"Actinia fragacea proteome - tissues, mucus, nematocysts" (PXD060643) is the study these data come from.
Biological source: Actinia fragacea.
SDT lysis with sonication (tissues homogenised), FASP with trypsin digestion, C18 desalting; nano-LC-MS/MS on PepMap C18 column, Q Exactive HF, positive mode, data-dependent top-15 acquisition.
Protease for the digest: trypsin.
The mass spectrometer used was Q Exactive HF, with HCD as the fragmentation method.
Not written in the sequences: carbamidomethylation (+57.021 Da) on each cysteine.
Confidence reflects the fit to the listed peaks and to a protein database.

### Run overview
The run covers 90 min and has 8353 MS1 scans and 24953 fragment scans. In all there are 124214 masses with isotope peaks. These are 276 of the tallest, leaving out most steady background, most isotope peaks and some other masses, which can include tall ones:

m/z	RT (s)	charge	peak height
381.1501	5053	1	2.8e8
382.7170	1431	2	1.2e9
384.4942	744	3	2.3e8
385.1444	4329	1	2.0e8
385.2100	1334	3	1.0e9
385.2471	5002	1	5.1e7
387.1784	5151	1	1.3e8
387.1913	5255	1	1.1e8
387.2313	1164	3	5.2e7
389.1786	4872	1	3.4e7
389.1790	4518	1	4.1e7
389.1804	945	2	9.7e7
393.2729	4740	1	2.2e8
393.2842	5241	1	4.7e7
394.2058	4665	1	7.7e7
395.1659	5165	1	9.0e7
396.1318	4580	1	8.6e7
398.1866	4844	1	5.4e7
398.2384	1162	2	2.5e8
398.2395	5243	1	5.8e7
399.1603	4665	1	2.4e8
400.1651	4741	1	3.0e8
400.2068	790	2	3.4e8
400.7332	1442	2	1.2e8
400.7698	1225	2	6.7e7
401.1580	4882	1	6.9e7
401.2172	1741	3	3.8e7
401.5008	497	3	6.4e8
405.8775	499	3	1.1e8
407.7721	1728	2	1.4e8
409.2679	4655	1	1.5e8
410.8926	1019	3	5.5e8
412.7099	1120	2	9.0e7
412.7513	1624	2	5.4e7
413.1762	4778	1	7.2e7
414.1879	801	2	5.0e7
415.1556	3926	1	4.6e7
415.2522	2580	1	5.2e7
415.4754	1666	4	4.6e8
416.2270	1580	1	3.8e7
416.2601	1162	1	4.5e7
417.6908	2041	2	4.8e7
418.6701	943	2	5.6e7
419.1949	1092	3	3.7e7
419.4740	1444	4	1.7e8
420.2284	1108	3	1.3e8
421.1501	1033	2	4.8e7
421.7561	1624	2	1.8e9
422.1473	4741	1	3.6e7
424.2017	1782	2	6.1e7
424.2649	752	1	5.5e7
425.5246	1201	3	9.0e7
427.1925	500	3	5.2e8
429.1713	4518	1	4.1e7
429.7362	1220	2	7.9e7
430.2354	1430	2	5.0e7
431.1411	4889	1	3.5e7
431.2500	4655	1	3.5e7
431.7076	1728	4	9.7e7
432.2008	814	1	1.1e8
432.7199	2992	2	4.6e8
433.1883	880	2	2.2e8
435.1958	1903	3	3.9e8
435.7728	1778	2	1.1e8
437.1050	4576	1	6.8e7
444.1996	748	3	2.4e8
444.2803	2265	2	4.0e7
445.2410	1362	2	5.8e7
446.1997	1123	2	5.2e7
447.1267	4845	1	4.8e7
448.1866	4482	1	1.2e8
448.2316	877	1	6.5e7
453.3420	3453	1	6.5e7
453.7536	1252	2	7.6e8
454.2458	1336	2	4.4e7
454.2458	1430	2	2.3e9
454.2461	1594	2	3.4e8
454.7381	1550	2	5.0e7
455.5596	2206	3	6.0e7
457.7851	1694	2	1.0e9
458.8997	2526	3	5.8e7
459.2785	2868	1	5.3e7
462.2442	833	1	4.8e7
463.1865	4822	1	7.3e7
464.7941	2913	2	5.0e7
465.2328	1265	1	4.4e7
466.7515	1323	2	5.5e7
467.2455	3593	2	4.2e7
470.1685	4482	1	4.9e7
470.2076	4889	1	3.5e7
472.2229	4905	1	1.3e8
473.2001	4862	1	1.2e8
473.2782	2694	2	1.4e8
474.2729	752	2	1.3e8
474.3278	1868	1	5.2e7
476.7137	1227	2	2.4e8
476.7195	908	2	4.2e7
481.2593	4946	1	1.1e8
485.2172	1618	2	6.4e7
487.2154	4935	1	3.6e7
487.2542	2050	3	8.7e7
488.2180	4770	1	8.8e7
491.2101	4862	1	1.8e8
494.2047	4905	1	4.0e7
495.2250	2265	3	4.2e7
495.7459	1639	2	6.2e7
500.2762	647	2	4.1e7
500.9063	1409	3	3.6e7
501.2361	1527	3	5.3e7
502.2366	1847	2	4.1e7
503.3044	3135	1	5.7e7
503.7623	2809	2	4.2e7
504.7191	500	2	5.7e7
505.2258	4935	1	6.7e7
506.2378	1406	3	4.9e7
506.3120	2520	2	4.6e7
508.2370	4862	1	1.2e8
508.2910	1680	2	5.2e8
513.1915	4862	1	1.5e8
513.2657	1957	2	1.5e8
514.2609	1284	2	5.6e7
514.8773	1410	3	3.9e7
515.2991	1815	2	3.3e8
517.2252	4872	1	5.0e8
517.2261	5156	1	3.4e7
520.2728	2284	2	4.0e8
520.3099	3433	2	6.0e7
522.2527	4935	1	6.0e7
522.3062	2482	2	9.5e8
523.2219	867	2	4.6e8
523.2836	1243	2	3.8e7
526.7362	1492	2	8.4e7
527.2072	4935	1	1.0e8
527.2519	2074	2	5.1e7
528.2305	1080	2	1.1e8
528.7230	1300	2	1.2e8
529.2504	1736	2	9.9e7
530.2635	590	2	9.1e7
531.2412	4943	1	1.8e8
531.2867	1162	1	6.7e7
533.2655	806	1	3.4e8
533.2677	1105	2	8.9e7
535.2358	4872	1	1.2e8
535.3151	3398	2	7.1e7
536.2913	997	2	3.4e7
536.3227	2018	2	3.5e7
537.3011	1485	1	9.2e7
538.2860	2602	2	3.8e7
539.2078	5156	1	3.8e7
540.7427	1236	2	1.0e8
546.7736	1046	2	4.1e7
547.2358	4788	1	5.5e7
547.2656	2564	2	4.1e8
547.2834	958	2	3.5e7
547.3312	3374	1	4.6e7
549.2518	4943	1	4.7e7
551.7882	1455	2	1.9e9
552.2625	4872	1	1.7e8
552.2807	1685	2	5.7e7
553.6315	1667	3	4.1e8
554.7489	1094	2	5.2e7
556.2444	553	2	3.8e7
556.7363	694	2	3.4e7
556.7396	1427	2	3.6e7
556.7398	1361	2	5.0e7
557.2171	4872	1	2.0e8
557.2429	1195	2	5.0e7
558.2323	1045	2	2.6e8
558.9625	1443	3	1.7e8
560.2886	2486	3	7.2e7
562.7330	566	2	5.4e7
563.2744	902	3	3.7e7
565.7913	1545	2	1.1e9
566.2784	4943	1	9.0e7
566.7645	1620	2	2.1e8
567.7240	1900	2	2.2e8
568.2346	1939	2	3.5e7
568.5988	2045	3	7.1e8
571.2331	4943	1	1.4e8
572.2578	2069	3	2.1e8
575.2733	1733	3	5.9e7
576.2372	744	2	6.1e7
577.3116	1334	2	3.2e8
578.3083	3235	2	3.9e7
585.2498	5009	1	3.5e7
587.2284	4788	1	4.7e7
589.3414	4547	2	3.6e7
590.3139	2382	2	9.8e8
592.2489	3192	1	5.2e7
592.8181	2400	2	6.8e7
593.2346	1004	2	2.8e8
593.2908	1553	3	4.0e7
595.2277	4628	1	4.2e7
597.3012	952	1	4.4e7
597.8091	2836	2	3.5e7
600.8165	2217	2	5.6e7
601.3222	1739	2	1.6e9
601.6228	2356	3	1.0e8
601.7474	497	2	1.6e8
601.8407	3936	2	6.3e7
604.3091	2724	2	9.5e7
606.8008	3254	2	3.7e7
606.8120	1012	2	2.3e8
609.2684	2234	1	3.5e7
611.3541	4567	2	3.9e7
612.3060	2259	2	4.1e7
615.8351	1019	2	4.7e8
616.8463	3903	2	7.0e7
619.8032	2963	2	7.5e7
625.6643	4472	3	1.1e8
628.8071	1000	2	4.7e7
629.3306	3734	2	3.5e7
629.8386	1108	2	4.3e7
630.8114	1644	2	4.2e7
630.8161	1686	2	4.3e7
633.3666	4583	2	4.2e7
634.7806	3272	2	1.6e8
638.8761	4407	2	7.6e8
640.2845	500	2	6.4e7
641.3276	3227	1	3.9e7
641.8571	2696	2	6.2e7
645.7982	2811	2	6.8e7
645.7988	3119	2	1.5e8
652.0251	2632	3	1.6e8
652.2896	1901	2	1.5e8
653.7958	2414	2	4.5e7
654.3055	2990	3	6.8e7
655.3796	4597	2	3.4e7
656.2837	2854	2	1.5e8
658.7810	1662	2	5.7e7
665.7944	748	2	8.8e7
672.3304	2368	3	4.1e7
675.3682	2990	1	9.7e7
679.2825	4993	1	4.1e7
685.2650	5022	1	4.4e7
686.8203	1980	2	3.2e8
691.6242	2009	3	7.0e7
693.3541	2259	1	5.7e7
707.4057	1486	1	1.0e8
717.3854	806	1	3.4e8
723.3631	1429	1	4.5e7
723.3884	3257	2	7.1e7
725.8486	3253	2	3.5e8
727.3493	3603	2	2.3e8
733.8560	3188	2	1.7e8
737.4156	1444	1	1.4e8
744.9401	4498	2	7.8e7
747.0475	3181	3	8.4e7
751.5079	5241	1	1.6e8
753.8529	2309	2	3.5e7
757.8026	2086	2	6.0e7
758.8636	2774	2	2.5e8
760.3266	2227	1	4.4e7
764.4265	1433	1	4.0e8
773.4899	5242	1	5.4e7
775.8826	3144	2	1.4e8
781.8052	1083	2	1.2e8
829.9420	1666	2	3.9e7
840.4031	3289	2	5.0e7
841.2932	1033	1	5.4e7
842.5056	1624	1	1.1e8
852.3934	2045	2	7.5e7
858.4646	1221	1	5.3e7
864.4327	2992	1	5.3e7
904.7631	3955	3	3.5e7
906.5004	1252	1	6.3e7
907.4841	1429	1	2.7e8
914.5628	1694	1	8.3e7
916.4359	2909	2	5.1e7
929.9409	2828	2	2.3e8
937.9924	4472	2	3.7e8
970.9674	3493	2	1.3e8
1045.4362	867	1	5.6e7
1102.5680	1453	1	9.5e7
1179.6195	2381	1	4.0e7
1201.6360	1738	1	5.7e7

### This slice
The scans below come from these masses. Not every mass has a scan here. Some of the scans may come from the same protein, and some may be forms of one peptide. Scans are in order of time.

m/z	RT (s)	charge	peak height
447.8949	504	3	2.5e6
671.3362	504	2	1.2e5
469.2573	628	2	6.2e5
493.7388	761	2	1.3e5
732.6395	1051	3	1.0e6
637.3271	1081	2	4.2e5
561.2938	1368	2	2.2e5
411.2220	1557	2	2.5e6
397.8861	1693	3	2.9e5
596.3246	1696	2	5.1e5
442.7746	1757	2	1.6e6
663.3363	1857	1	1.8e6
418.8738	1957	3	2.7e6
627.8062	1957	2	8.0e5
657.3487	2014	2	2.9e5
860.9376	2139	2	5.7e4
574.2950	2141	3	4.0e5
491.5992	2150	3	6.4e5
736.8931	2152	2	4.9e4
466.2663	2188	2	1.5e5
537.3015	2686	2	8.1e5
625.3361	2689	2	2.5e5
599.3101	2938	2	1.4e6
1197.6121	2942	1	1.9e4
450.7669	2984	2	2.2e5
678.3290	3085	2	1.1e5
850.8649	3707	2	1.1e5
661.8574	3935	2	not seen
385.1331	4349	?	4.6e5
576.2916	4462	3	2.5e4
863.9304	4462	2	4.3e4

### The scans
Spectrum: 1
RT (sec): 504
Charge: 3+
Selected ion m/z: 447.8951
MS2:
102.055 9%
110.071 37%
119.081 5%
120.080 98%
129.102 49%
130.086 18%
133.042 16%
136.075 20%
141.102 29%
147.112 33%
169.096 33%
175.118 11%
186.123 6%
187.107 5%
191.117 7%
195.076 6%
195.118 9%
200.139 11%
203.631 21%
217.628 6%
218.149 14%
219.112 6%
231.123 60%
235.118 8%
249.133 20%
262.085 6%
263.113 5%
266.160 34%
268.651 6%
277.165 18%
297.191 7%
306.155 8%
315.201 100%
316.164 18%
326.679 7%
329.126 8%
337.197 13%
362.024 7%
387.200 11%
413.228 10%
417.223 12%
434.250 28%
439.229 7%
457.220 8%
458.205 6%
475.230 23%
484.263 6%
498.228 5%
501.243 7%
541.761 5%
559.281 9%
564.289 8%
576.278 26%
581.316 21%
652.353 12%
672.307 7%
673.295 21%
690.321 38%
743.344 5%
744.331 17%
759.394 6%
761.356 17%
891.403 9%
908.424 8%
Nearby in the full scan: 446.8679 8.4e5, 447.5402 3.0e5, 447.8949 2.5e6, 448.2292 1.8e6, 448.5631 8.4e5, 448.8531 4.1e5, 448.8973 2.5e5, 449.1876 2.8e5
Hits:
1. KHPAFANTCPAK	0.99
Marked peaks: {"147.112": "y1", "218.149": "y2", "315.201": "y3", "475.230": "y4", "576.278": "y5", "690.321": "y6", "761.356": "y7", "908.424": "y8", "266.160": "b2", "434.250": "b4", "217.628": "b4^2", "581.316": "b5", "652.353": "b6", "326.679": "b6^2", "129.102": "y1-H2O", "130.086": "y1-NH3", "200.139": "y2-H2O", "297.191": "y3-H2O", "457.220": "y4-H2O", "458.205": "y4-NH3", "672.307": "y6-H2O", "673.295": "y6-NH3", "743.344": "y7-H2O", "744.331": "y7-NH3", "891.403": "y8-NH3", "249.133": "b2-NH3", "417.223": "b4-NH3", "564.289": "b5-NH3", "141.102": "int PA-CO", "169.096": "int PA", "191.117": "int AF-CO", "219.112": "int AF", "235.118": "int HP", "262.085": "int TC", "306.155": "int HPA", "316.164": "int PAF", "329.126": "int CPA", "387.200": "int PAFA", "501.243": "int PAFAN", "110.071": "immonium H", "120.080": "immonium F", "133.042": "immonium C(cam)"}

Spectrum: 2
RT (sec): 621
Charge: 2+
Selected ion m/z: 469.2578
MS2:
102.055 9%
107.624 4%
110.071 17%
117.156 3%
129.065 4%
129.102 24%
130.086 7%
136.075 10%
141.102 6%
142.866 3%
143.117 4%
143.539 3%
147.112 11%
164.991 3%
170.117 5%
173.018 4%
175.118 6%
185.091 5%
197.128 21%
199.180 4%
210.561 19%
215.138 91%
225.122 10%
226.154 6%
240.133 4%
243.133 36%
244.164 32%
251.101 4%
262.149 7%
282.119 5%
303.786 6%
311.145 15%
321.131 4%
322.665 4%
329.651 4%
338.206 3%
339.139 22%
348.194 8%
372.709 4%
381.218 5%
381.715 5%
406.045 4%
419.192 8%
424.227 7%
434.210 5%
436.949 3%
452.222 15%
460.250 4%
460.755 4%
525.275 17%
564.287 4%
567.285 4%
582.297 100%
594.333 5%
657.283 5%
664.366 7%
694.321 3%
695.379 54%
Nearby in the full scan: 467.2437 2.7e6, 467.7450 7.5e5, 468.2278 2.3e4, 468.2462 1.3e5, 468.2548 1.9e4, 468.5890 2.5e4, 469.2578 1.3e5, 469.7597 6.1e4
Hits:
1. ELLGGSHPK	0.99
Marked peaks: {"147.112": "y1", "244.164": "y2", "525.275": "y5", "582.297": "y6", "695.379": "y7", "348.194": "y7^2", "243.133": "b2", "129.102": "y1-H2O", "130.086": "y1-NH3", "226.154": "y2-H2O", "564.287": "y6-H2O", "225.122": "b2-H2O", "338.206": "b3-H2O", "102.055": "a1", "215.138": "a2", "460.250": "prec-H2O^2", "282.119": "int GSH", "339.139": "int GGSH", "110.071": "immonium H", "460.755": "prec-H2O^2+i"}

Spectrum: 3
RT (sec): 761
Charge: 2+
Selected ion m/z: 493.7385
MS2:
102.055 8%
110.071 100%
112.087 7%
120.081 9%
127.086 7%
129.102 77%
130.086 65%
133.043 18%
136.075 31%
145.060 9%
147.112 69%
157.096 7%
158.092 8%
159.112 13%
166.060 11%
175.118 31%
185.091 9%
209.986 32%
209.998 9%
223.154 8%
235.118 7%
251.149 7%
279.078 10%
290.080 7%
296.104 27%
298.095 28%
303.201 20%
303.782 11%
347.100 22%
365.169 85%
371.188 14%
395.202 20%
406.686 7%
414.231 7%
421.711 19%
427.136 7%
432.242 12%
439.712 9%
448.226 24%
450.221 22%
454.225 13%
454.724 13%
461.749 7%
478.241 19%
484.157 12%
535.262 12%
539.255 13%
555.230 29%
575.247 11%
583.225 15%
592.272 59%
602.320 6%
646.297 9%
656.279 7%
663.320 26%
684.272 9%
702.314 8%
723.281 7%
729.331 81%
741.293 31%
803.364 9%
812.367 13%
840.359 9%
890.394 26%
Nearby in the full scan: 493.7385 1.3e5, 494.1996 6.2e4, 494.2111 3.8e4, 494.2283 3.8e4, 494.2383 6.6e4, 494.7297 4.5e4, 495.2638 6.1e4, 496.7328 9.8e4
Hits:
1. SGIHCEGVK	0.99
Marked peaks: {"147.112": "y1", "303.201": "y3", "432.242": "y4", "592.272": "y5", "729.331": "y6", "365.169": "y6^2", "421.711": "y7^2", "450.221": "y8^2", "145.060": "b2", "395.202": "b4", "555.230": "b5", "684.272": "b6", "741.293": "b7", "840.359": "b8", "129.102": "y1-H2O", "130.086": "y1-NH3", "414.231": "y4-H2O", "575.247": "y5-NH3", "723.281": "b7-H2O", "656.279": "a6", "812.367": "a8", "157.096": "int GV", "223.154": "int IH-CO", "251.149": "int IH", "290.080": "int CE", "298.095": "int HC", "347.100": "int CEG", "427.136": "int HCE", "484.157": "int HCEG", "102.055": "immonium E", "110.071": "immonium H", "133.043": "immonium C(cam)"}

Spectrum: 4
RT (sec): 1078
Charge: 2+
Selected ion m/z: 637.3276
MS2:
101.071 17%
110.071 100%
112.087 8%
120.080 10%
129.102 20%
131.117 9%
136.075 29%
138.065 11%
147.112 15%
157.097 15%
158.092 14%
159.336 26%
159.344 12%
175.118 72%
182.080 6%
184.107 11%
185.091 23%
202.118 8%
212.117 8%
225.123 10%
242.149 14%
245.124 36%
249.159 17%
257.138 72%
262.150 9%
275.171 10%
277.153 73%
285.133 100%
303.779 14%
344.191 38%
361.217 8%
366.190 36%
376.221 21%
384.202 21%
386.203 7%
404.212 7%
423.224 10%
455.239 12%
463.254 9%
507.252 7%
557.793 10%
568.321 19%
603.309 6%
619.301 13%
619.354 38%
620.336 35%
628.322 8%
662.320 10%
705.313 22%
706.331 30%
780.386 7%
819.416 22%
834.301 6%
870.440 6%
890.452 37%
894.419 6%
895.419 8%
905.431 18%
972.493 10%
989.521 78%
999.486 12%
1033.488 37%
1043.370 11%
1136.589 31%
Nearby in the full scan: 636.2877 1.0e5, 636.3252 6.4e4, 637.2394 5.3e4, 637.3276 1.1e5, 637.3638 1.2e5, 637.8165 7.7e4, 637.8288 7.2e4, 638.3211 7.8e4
Hits:
1. HFVALSTNEQK	0.99
Marked peaks: {"147.112": "y1", "275.171": "y2", "404.212": "y3", "619.301": "y5", "706.331": "y6", "819.416": "y7", "890.452": "y8", "989.521": "y9", "1136.589": "y10", "285.133": "b2", "384.202": "b3", "455.239": "b4", "568.321": "b5", "870.440": "b8", "999.486": "b9", "129.102": "y1-H2O", "386.203": "y3-H2O", "972.493": "y9-NH3", "366.190": "b3-H2O", "257.138": "a2", "628.322": "prec-H2O^2", "101.071": "immonium Q", "110.071": "immonium H", "120.080": "immonium F"}

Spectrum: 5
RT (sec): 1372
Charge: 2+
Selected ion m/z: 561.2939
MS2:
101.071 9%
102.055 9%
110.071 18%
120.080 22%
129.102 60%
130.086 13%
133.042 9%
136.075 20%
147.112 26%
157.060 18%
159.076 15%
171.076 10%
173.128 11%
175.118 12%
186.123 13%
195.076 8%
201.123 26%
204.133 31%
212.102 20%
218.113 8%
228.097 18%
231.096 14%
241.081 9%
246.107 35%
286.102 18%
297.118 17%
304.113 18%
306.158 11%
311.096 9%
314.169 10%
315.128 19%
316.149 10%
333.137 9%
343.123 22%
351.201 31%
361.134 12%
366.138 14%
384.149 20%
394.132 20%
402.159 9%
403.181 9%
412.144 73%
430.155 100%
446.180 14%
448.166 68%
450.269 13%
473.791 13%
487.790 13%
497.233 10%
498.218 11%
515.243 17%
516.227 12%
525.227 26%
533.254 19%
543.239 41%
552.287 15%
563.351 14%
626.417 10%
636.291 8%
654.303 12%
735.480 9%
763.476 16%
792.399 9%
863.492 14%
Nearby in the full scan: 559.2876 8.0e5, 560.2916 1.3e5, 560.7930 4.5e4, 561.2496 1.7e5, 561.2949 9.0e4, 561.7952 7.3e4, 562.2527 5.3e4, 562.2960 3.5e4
Hits:
1. EEDGKLVFGK	0.98
Marked peaks: {"147.112": "y1", "204.133": "y2", "351.201": "y3", "450.269": "y4", "563.351": "y5", "863.492": "y8", "129.102": "y1-H2O", "130.086": "y1-NH3", "186.123": "y2-H2O", "241.081": "b2-H2O", "654.303": "b6-H2O", "102.055": "a1", "231.096": "a2", "552.287": "prec-H2O^2", "120.080": "immonium F"}

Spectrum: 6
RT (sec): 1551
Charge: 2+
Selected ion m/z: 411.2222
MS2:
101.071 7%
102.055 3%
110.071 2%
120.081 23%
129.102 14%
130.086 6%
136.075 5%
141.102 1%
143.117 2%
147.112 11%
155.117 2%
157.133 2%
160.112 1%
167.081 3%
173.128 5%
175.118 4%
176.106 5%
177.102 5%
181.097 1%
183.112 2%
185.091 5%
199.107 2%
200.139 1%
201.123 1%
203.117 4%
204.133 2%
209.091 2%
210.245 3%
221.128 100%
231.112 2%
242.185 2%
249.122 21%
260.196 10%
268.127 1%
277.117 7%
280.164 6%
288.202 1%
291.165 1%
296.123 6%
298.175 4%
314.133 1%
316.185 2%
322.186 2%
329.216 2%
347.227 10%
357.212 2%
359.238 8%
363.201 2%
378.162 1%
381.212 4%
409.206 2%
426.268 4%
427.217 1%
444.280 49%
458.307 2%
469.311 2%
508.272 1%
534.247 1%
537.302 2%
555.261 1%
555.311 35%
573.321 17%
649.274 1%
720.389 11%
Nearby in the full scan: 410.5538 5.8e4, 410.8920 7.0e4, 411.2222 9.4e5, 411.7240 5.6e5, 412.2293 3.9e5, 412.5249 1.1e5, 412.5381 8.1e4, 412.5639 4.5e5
Hits:
1. TFEPSLK	0.99
Marked peaks: {"147.112": "y1", "260.196": "y2", "347.227": "y3", "444.280": "y4", "573.321": "y5", "720.389": "y6", "249.122": "b2", "378.162": "b3", "129.102": "y1-H2O", "130.086": "y1-NH3", "242.185": "y2-H2O", "329.216": "y3-H2O", "426.268": "y4-H2O", "555.311": "y5-H2O", "231.112": "b2-H2O", "221.128": "a2", "167.081": "int PS-H2O", "173.128": "int SL-CO", "183.112": "int SL-H2O", "185.091": "int PS", "201.123": "int SL", "277.117": "int FE", "280.164": "int PSL-H2O", "296.123": "int EPS-H2O", "298.175": "int PSL", "314.133": "int EPS", "427.217": "int EPSL", "102.055": "immonium E", "120.081": "immonium F"}

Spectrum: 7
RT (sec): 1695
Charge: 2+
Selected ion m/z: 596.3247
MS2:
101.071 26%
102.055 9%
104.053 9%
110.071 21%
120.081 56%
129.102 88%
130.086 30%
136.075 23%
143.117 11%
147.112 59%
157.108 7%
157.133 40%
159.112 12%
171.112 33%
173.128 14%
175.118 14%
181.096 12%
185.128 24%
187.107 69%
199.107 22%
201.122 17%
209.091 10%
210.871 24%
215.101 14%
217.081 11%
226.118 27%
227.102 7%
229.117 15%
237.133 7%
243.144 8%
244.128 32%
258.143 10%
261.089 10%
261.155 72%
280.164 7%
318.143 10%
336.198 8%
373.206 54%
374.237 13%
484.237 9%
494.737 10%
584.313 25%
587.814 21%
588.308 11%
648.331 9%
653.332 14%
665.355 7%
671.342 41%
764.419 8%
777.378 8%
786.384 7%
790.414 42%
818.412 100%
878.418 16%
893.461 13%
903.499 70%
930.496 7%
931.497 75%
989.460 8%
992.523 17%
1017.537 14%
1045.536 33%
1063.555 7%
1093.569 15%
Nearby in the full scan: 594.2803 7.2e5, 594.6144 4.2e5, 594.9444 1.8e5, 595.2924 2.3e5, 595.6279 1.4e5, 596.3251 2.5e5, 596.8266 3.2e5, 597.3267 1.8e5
Hits:
1. RQGLESFINK	0.98
Marked peaks: {"147.112": "y1", "261.155": "y2", "374.237": "y3", "584.313": "b5", "671.342": "b6", "818.412": "b7", "931.497": "b8", "1045.536": "b9", "129.102": "y1-H2O", "130.086": "y1-NH3", "243.144": "y2-H2O", "244.128": "y2-NH3", "1017.537": "y9-H2O", "653.332": "b6-H2O", "790.414": "a7", "903.499": "a8", "587.814": "prec-NH3^2", "101.071": "immonium Q", "102.055": "immonium E", "120.081": "immonium F"}

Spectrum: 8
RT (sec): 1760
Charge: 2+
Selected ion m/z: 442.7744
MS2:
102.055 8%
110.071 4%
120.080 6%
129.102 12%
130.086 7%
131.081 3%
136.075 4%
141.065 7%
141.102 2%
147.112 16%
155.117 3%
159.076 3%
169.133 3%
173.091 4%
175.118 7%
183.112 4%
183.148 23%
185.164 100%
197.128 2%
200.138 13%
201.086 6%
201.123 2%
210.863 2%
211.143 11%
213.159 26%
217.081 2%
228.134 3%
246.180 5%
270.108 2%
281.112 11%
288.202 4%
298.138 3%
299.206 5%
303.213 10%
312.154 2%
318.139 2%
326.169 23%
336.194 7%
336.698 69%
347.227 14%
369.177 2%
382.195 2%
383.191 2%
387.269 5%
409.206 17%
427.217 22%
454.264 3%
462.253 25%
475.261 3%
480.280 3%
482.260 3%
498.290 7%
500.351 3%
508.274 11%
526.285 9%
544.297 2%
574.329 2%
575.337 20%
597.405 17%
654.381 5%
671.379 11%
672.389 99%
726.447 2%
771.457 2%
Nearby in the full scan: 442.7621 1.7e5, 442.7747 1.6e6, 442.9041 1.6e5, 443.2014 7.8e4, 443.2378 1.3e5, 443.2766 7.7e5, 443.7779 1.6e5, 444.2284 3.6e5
Hits:
1. IVPIDTVK	0.99
Marked peaks: {"147.112": "y1", "246.180": "y2", "347.227": "y3", "462.253": "y4", "575.337": "y5", "672.389": "y6", "336.698": "y6^2", "771.457": "y7", "213.159": "b2", "129.102": "y1-H2O", "130.086": "y1-NH3", "654.381": "y6-H2O", "185.164": "a2", "169.133": "int VP-CO", "183.112": "int TV-H2O", "183.148": "int PI-CO", "197.128": "int VP", "201.123": "int TV", "211.143": "int PI", "217.081": "int DT", "326.169": "int PID", "427.217": "int PIDT", "526.285": "int PIDTV"}

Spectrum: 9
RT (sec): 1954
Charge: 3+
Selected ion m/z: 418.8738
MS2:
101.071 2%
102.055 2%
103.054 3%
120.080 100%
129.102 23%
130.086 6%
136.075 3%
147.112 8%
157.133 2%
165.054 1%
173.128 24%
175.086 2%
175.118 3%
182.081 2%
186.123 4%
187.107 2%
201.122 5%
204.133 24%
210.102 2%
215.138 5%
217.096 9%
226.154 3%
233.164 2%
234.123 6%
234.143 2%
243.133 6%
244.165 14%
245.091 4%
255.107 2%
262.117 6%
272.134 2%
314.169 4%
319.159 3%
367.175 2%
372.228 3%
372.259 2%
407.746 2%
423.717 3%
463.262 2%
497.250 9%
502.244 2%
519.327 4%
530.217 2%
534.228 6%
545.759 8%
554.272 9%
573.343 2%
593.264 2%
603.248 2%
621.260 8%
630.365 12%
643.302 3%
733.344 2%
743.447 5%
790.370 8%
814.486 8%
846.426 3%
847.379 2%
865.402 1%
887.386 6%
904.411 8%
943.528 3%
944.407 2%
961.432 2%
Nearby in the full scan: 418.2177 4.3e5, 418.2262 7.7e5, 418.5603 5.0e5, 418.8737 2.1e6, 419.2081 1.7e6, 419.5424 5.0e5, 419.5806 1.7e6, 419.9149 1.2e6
Hits:
1. FNFLREEDGK	0.99
Marked peaks: {"147.112": "y1", "204.133": "y2", "319.159": "y3", "733.344": "y6", "367.175": "y6^2", "846.426": "y7", "423.717": "y7^2", "497.250": "y8^2", "554.272": "y9^2", "262.117": "b2", "129.102": "y1-H2O", "130.086": "y1-NH3", "186.123": "y2-H2O", "187.107": "y2-NH3", "545.759": "y9-NH3^2", "245.091": "b2-NH3", "234.123": "a2", "530.217": "int REED", "102.055": "immonium E", "120.080": "immonium F"}

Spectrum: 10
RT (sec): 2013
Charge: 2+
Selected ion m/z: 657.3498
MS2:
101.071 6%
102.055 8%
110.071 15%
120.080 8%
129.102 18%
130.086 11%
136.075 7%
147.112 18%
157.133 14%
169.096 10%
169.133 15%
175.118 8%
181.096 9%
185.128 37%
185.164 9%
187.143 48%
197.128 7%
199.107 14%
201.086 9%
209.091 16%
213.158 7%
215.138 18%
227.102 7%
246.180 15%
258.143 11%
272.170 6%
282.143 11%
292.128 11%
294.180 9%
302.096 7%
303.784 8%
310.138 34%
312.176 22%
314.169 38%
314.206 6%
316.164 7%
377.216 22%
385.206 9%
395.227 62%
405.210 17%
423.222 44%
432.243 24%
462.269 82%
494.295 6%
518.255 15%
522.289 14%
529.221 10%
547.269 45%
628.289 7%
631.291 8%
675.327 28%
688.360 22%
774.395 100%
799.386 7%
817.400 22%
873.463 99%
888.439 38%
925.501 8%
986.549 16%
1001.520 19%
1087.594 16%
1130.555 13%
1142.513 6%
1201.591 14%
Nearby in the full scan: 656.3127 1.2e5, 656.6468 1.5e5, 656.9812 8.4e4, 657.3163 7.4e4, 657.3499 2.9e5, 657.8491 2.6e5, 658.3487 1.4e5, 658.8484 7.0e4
Hits:
1. EPTIVVQN[Deamidated]GEVK	0.99
Marked peaks: {"147.112": "y1", "246.180": "y2", "432.243": "y4", "547.269": "y5", "675.327": "y6", "774.395": "y7", "873.463": "y8", "986.549": "y9", "1087.594": "y10", "227.102": "b2", "129.102": "y1-H2O", "130.086": "y1-NH3", "209.091": "b2-H2O", "310.138": "b3-H2O", "423.222": "b4-H2O", "522.289": "b5-H2O", "102.055": "a1", "199.107": "a2", "302.096": "int N[Deamidated]GE", "314.206": "int TIV", "101.071": "immonium Q"}

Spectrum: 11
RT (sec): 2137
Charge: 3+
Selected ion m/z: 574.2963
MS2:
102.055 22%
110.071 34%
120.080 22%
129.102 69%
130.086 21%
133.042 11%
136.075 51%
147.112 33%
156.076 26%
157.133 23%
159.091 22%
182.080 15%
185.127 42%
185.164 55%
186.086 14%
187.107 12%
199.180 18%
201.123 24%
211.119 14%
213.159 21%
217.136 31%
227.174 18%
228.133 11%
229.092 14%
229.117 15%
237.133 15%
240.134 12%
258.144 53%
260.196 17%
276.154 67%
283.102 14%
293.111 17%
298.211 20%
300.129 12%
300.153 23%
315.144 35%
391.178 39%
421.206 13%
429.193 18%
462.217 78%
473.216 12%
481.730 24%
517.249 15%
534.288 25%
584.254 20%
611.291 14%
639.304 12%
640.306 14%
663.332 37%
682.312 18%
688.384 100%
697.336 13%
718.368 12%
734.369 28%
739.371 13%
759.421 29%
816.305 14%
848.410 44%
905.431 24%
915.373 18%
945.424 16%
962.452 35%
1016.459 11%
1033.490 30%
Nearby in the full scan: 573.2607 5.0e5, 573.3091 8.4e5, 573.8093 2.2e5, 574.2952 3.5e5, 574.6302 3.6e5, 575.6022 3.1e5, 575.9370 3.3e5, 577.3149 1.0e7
Hits:
1. KYELEANNAILADEK	0.99
Marked peaks: {"147.112": "y1", "276.154": "y2", "391.178": "y3", "462.217": "y4", "688.384": "y6", "759.421": "y7", "421.206": "b3", "534.288": "b4", "663.332": "b5", "734.369": "b6", "848.410": "b7", "962.452": "b8", "481.730": "b8^2", "1033.490": "b9", "517.249": "b9^2", "129.102": "y1-H2O", "130.086": "y1-NH3", "258.144": "y2-H2O", "945.424": "b8-NH3", "473.216": "b8-NH3^2", "1016.459": "b9-NH3", "157.133": "int AI-CO", "185.127": "int AI", "186.086": "int AN", "199.180": "int IL-CO", "227.174": "int IL", "229.092": "int NN", "293.111": "int YE", "298.211": "int AIL", "300.129": "int ANN", "300.153": "int LAD", "429.193": "int LADE", "102.055": "immonium E", "136.075": "immonium Y"}

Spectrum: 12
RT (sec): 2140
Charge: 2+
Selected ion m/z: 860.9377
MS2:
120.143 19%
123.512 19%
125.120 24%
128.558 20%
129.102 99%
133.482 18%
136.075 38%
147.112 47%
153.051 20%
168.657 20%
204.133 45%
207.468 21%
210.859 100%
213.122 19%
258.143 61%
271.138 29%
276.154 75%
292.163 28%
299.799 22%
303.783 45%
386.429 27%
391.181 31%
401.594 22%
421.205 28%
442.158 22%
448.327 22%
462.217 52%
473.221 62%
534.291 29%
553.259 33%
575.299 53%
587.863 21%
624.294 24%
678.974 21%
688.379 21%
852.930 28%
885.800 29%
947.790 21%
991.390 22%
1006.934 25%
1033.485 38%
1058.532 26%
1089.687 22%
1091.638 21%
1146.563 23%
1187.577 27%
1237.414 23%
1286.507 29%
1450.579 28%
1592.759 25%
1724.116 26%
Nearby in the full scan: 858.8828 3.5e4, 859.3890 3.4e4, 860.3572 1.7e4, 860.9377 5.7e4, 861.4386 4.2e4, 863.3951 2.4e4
Same neutral mass as scan 11, at another charge and at about the same time. The peaks in common include that scan's b3, b4, b9, y1, y2, y3, y4 and y6.
Hits:
1. KYELEANNAILADEK	0.99
Marked peaks: {"147.112": "y1", "276.154": "y2", "391.181": "y3", "462.217": "y4", "575.299": "y5", "688.379": "y6", "1058.532": "y10", "1187.577": "y11", "1592.759": "y14", "292.163": "b2", "421.205": "b3", "534.291": "b4", "1033.485": "b9", "1146.563": "b10", "129.102": "y1-H2O", "258.143": "y2-H2O", "473.221": "b8-NH3^2", "136.075": "immonium Y"}

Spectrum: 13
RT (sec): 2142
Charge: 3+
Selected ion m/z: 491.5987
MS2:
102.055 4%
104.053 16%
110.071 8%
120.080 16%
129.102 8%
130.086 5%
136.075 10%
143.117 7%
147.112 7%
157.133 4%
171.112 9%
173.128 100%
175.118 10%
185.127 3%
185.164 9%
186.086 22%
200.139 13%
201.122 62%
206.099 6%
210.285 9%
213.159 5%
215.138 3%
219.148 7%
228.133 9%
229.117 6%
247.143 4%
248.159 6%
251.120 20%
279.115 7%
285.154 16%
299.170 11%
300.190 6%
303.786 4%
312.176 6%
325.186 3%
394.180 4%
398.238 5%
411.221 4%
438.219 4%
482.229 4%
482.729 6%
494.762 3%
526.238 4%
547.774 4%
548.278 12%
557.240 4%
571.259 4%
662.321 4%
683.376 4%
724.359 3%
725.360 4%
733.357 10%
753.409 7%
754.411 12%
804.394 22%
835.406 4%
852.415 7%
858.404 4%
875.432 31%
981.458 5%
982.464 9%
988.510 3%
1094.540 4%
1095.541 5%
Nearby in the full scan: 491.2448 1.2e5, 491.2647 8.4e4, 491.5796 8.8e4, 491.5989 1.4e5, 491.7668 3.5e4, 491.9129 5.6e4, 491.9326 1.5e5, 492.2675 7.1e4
Hits:
1. SLVANLAAANHYTK	0.99
Marked peaks: {"147.112": "y1", "248.159": "y2", "411.221": "y3", "548.278": "y4", "662.321": "y5", "733.357": "y6", "804.394": "y7", "875.432": "y8", "438.219": "y8^2", "988.510": "y9", "494.762": "y9^2", "201.122": "b2", "300.190": "b3", "129.102": "y1-H2O", "130.086": "y1-NH3", "858.404": "y8-NH3", "173.128": "a2", "143.117": "int VA-CO", "157.133": "int LA-CO", "171.112": "int VA", "185.127": "int LA", "185.164": "int LV-CO", "186.086": "int AN", "200.139": "int NL-CO", "213.159": "int LV", "228.133": "int NL", "285.154": "int VAN", "299.170": "int ANL", "394.180": "int AANH", "398.238": "int LVAN", "110.071": "immonium H", "136.075": "immonium Y"}

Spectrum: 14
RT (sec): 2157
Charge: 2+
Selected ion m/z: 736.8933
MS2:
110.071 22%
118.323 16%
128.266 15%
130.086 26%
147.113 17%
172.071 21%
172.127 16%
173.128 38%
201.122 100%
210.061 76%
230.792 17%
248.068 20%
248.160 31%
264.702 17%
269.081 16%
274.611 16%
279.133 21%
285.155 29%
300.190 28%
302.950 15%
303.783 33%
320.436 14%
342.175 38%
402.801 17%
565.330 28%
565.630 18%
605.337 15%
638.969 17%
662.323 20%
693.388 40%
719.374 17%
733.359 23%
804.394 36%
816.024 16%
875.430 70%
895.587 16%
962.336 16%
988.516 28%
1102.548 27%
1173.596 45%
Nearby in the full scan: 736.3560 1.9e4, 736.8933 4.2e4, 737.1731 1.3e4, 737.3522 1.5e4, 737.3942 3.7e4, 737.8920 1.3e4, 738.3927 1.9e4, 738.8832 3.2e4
The same neutral mass as scan 13, at another charge and at about the same time. The peaks in common include that scan's b3, y1, y2, y5, y6, y7, y8 and y9.
Hits:
1. SLVANLAAANHYTK	0.99
Marked peaks: {"147.113": "y1", "248.160": "y2", "662.323": "y5", "733.359": "y6", "804.394": "y7", "875.430": "y8", "988.516": "y9", "1102.548": "y10", "1173.596": "y11", "201.122": "b2", "300.190": "b3", "130.086": "y1-NH3", "173.128": "a2", "285.155": "int VAN", "110.071": "immonium H"}

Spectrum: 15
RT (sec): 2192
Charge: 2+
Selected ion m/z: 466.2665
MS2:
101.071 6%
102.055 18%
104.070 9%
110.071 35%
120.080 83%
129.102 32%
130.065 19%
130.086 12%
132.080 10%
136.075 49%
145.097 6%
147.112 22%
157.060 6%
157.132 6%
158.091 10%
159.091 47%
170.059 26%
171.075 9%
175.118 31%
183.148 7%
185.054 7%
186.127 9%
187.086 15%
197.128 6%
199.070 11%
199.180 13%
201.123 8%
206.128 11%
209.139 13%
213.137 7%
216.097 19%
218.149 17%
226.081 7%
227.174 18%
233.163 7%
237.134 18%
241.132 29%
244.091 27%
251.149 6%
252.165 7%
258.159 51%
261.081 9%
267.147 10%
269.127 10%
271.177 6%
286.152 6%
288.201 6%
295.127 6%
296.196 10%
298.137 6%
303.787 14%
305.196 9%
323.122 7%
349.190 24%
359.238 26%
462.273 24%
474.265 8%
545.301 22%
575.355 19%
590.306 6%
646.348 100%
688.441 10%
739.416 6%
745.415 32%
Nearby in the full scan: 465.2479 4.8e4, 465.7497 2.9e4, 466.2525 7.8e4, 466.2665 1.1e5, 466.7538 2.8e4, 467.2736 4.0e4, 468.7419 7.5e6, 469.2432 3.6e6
Hits:
1. NEILIMAK	0.99
Marked peaks: {"147.112": "y1", "218.149": "y2", "349.190": "y3", "462.273": "y4", "575.355": "y5", "688.441": "y6", "244.091": "b2", "129.102": "y1-H2O", "130.086": "y1-NH3", "201.123": "y2-NH3", "226.081": "b2-H2O", "216.097": "a2", "102.055": "immonium E"}

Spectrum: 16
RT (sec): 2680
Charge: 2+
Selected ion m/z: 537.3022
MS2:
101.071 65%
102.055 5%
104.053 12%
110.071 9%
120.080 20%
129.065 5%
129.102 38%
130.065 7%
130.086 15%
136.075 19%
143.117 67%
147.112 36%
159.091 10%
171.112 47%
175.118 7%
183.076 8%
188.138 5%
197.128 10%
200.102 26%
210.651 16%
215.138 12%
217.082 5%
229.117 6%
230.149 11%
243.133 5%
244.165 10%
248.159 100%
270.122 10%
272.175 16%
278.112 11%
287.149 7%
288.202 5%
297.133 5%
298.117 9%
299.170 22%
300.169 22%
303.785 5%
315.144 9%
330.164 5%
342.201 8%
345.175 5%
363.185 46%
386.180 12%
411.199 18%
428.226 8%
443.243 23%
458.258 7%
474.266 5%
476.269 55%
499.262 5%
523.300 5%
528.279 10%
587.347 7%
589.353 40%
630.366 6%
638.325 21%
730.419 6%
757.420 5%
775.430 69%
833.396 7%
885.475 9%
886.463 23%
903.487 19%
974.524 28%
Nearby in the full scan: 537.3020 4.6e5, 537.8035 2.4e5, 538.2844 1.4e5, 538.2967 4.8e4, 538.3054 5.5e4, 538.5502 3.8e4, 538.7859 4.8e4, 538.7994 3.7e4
Hits:
1. VAQWLLDTK	0.99
Marked peaks: {"147.112": "y1", "248.159": "y2", "363.185": "y3", "476.269": "y4", "589.353": "y5", "775.430": "y6", "903.487": "y7", "974.524": "y8", "171.112": "b2", "299.170": "b3", "129.102": "y1-H2O", "130.086": "y1-NH3", "230.149": "y2-H2O", "345.175": "y3-H2O", "458.258": "y4-H2O", "757.420": "y6-H2O", "885.475": "y7-H2O", "886.463": "y7-NH3", "443.243": "y7-H2O^2", "143.117": "a2", "200.102": "int AQ", "217.082": "int DT", "229.117": "int LD", "272.175": "int WL-CO", "287.149": "int QW-CO", "300.169": "int WL", "315.144": "int QW", "330.164": "int LDT", "342.201": "int LLD", "386.180": "int AQW", "428.226": "int QWL", "499.262": "int AQWL", "528.279": "int WLLD", "101.071": "immonium Q", "159.091": "immonium W"}

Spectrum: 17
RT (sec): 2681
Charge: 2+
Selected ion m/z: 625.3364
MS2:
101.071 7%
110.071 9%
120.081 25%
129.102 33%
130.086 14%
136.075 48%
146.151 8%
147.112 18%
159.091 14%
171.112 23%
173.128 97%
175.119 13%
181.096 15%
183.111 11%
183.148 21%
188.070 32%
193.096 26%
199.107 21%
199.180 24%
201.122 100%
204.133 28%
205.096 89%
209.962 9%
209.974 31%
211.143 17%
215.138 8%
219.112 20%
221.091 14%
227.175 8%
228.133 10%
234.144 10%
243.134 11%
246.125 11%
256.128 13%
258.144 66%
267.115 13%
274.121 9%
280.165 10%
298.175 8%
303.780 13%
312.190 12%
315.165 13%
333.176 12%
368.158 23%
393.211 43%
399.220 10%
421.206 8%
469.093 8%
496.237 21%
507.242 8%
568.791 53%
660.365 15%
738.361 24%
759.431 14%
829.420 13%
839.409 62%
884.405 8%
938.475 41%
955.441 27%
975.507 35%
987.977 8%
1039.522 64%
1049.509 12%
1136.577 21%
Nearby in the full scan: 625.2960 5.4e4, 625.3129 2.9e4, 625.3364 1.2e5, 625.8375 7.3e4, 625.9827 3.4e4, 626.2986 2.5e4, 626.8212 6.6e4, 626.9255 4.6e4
Hits:
1. LPTVTLEYEGK	0.99
Marked peaks: {"147.112": "y1", "204.133": "y2", "333.176": "y3", "496.237": "y4", "738.361": "y6", "839.409": "y7", "938.475": "y8", "1039.522": "y9", "1136.577": "y10", "568.791": "y10^2", "211.143": "b2", "312.190": "b3", "129.102": "y1-H2O", "130.086": "y1-NH3", "315.165": "y3-H2O", "183.148": "a2", "280.165": "int PTV-H2O", "298.175": "int PTV", "399.220": "int PTVT", "507.242": "int TLEY", "136.075": "immonium Y"}

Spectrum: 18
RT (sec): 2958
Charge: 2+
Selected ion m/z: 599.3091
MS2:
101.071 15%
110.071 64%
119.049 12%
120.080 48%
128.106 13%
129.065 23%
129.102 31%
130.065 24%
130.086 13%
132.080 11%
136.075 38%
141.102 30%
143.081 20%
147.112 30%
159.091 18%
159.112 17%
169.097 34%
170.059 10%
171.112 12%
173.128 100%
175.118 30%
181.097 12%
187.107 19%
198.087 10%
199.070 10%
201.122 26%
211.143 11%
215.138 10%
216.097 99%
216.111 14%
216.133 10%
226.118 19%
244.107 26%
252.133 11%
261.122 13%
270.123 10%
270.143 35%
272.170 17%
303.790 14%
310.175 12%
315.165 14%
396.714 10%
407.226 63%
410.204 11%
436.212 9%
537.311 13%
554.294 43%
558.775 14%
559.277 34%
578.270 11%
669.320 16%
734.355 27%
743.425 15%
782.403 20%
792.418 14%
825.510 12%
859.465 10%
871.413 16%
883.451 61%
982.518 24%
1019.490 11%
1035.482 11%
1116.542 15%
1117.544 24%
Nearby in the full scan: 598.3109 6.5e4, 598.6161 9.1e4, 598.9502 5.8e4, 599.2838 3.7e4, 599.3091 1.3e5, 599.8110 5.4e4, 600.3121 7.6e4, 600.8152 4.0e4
Hits:
1. TNVTLDFPYK	0.99
Marked peaks: {"147.112": "y1", "310.175": "y2", "407.226": "y3", "554.294": "y4", "669.320": "y5", "782.403": "y6", "883.451": "y7", "982.518": "y8", "216.097": "b2", "315.165": "b3", "129.102": "y1-H2O", "130.086": "y1-NH3", "198.087": "b2-H2O", "199.070": "b2-NH3", "871.413": "b8-NH3", "120.080": "immonium F", "136.075": "immonium Y"}

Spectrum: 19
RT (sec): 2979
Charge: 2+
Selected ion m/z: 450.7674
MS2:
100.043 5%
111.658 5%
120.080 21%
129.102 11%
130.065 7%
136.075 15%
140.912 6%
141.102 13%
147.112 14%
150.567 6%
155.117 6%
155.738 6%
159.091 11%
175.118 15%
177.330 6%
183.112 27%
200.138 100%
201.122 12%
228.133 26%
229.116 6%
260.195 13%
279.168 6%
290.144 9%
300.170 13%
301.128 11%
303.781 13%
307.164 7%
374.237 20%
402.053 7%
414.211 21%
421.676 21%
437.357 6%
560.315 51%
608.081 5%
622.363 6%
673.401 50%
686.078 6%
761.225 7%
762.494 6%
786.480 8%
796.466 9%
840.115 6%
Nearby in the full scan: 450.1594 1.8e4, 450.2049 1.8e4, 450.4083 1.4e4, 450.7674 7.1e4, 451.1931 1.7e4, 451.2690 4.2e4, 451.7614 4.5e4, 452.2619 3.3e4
Hits:
1. NLIWNLK	0.99
Marked peaks: {"147.112": "y1", "260.195": "y2", "374.237": "y3", "560.315": "y4", "673.401": "y5", "786.480": "y6", "228.133": "b2", "129.102": "y1-H2O", "200.138": "a2", "300.170": "int IW", "301.128": "int WN", "414.211": "int IWN", "159.091": "immonium W"}

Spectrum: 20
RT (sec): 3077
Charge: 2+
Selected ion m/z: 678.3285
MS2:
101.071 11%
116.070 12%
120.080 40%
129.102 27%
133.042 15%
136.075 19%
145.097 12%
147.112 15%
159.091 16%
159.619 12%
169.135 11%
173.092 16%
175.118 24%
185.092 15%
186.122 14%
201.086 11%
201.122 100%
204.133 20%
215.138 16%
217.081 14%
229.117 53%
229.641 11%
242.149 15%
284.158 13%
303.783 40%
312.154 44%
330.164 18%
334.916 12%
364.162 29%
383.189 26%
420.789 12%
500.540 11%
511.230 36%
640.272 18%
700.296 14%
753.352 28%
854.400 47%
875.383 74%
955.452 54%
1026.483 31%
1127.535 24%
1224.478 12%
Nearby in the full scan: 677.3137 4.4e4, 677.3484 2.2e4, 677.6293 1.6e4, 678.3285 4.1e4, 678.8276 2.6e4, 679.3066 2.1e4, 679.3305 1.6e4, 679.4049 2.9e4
Hits:
1. DLTATTLEFCGK	0.99
Marked peaks: {"147.112": "y1", "204.133": "y2", "364.162": "y3", "511.230": "y4", "640.272": "y5", "753.352": "y6", "854.400": "y7", "955.452": "y8", "1026.483": "y9", "1127.535": "y10", "229.117": "b2", "330.164": "b3", "129.102": "y1-H2O", "186.122": "y2-H2O", "312.154": "b3-H2O", "383.189": "b4-H2O", "201.122": "a2", "145.097": "int TA-CO", "173.092": "int TA", "215.138": "int LT", "120.080": "immonium F", "133.042": "immonium C(cam)"}

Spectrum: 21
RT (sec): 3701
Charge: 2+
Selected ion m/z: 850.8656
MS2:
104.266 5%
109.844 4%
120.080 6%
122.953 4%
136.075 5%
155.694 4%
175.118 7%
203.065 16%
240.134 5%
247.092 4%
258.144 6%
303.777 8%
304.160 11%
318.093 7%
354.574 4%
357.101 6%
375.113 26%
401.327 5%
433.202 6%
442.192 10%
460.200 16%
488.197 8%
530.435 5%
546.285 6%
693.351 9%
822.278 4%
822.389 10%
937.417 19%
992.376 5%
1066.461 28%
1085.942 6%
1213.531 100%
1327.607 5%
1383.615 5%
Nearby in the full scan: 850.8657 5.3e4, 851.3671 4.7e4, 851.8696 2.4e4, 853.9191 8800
Hits:
1. SDDGIFEDEFIEER	0.99
Marked peaks: {"175.118": "y1", "304.160": "y2", "433.202": "y3", "546.285": "y4", "693.351": "y5", "822.389": "y6", "937.417": "y7", "1066.461": "y8", "1213.531": "y9", "203.065": "b2", "318.093": "b3", "375.113": "b4", "488.197": "b5", "357.101": "b4-H2O", "460.200": "a5", "120.080": "immonium F"}

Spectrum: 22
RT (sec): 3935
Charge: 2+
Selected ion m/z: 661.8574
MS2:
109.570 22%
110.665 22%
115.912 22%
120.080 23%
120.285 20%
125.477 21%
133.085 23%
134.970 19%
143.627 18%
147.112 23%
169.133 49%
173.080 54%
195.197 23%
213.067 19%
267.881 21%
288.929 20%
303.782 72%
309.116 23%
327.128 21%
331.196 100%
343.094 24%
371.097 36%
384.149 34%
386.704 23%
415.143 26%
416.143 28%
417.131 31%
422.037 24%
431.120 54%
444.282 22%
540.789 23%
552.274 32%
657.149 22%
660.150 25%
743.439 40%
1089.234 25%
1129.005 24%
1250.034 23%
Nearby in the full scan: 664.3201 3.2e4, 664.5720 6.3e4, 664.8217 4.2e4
Hits:
1. [Gln->pyro-Glu]-QQSGPVIWIPSK	0.99
Marked peaks: {"147.112": "y1", "331.196": "y3", "444.282": "y4", "743.439": "y6", "327.128": "b3", "384.149": "b4", "309.116": "b3-H2O"}

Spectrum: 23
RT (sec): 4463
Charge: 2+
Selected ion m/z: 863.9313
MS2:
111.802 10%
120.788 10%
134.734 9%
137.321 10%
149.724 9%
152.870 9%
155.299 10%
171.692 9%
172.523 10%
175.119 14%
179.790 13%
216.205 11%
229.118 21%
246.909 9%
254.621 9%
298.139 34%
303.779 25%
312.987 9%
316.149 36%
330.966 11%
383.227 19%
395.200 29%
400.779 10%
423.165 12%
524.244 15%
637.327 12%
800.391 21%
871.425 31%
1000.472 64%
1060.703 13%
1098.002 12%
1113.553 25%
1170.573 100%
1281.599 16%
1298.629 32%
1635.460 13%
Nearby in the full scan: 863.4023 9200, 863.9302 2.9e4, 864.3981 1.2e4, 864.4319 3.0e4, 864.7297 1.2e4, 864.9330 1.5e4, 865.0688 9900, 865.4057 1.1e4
Hits:
1. LDSLQGIEAYLEYGR	0.99
Marked peaks: {"175.119": "y1", "395.200": "y3", "524.244": "y4", "637.327": "y5", "800.391": "y6", "871.425": "y7", "1000.472": "y8", "1113.553": "y9", "1170.573": "y10", "1298.629": "y11", "229.118": "b2", "316.149": "b3", "1281.599": "y11-NH3", "298.139": "b3-H2O"}

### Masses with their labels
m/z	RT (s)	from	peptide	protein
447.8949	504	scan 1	KHPAFANTCPAK	Chloride intracellular channel exc-4-like (A0A6P8IYY3)
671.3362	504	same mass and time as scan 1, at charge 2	KHPAFANTCPAK	Chloride intracellular channel exc-4-like (A0A6P8IYY3)
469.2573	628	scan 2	ELLGGSHPK	Chloride intracellular channel exc-4-like (A0A6P8IYY3)
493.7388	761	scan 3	SGIHCEGVK	Profilin (A0A6P8HWP0)
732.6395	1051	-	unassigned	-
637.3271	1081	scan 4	HFVALSTNEQK	Glucose-6-phosphate isomerase (A0A6P8HIW4)
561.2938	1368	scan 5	EEDGKLVFGK	Profilin (A0A6P8HWP0)
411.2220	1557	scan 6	TFEPSLK	Chloride intracellular channel exc-4-like (A0A6P8IYY3)
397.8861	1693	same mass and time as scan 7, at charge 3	RQGLESFINK	Sorting nexin-3 (A0A6P8GYY9)
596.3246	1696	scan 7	RQGLESFINK	Sorting nexin-3 (A0A6P8GYY9)
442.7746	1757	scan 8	IVPIDTVK	Chloride intracellular channel exc-4-like (A0A6P8IYY3)
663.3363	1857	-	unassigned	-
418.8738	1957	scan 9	FNFLREEDGK	Profilin (A0A6P8HWP0)
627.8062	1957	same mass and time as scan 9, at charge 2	FNFLREEDGK	Profilin (A0A6P8HWP0)
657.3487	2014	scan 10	EPTIVVQN[Deamidated]GEVK	Adenosine kinase (A0A6P8IBL1)
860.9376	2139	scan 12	KYELEANNAILADEK	Adenosine kinase (A0A6P8IBL1)
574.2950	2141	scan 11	KYELEANNAILADEK	Adenosine kinase (A0A6P8IBL1)
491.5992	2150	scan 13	SLVANLAAANHYTK	Adenosine kinase (A0A6P8IBL1)
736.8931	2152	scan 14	SLVANLAAANHYTK	Adenosine kinase (A0A6P8IBL1)
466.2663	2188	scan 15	NEILIMAK	Vigilin-like (A0A6P8HFY0)
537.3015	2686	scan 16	VAQWLLDTK	Adenosine kinase (A0A6P8IBL1)
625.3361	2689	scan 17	LPTVTLEYEGK	Chloride intracellular channel exc-4-like (A0A6P8IYY3)
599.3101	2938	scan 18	TNVTLDFPYK	Chloride intracellular channel exc-4-like (A0A6P8IYY3)
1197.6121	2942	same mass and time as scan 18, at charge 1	TNVTLDFPYK	Chloride intracellular channel exc-4-like (A0A6P8IYY3)
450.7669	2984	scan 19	NLIWNLK	Apolipophorins-like (A0A6P8H676)
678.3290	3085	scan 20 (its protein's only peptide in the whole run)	DLTATTLEFCGK	Steroid hormone receptor ERR2-like (A0A6P8I7Y4) (rests on one peptide)
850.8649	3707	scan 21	SDDGIFEDEFIEER	Sorting nexin-3 (A0A6P8GYY9)
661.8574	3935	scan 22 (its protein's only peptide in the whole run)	[Gln->pyro-Glu]-QQSGPVIWIPSK	Disks large homolog 1-like isoform X1 (A0A6P8HAY6) (rests on one peptide)
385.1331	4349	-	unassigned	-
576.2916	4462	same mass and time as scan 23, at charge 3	LDSLQGIEAYLEYGR	Chloride intracellular channel exc-4-like (A0A6P8IYY3)
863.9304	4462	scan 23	LDSLQGIEAYLEYGR	Chloride intracellular channel exc-4-like (A0A6P8IYY3)

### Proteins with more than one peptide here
- Scans 1, 2, 6, 8, 17, 18 and 23: 7 peptides of Chloride intracellular channel exc-4-like (LOC116305270, A0A6P8IYY3, Actinia tenebrosa). These scans cover residues 46-53, 55-64, 66-76, 93-99, 165-173 and 198-224 of its 254 residues.
- Scans 3, 5 and 9: 3 peptides of Profilin (LOC116295971, A0A6P8HWP0, Actinia tenebrosa). These scans cover residues 71-94 of its 140 residues.
- Scans 7 and 21: 2 peptides of Sorting nexin-3 (LOC116286972, A0A6P8GYY9, Actinia tenebrosa). These scans cover residues 110-133 of its 167 residues.
- Scans 10, 11, 12, 13, 14 and 16: 4 peptides of Adenosine kinase (LOC116298541, A0A6P8IBL1, Actinia tenebrosa). These scans cover residues 38-52, 80-88, 140-153 and 275-286 of its 351 residues.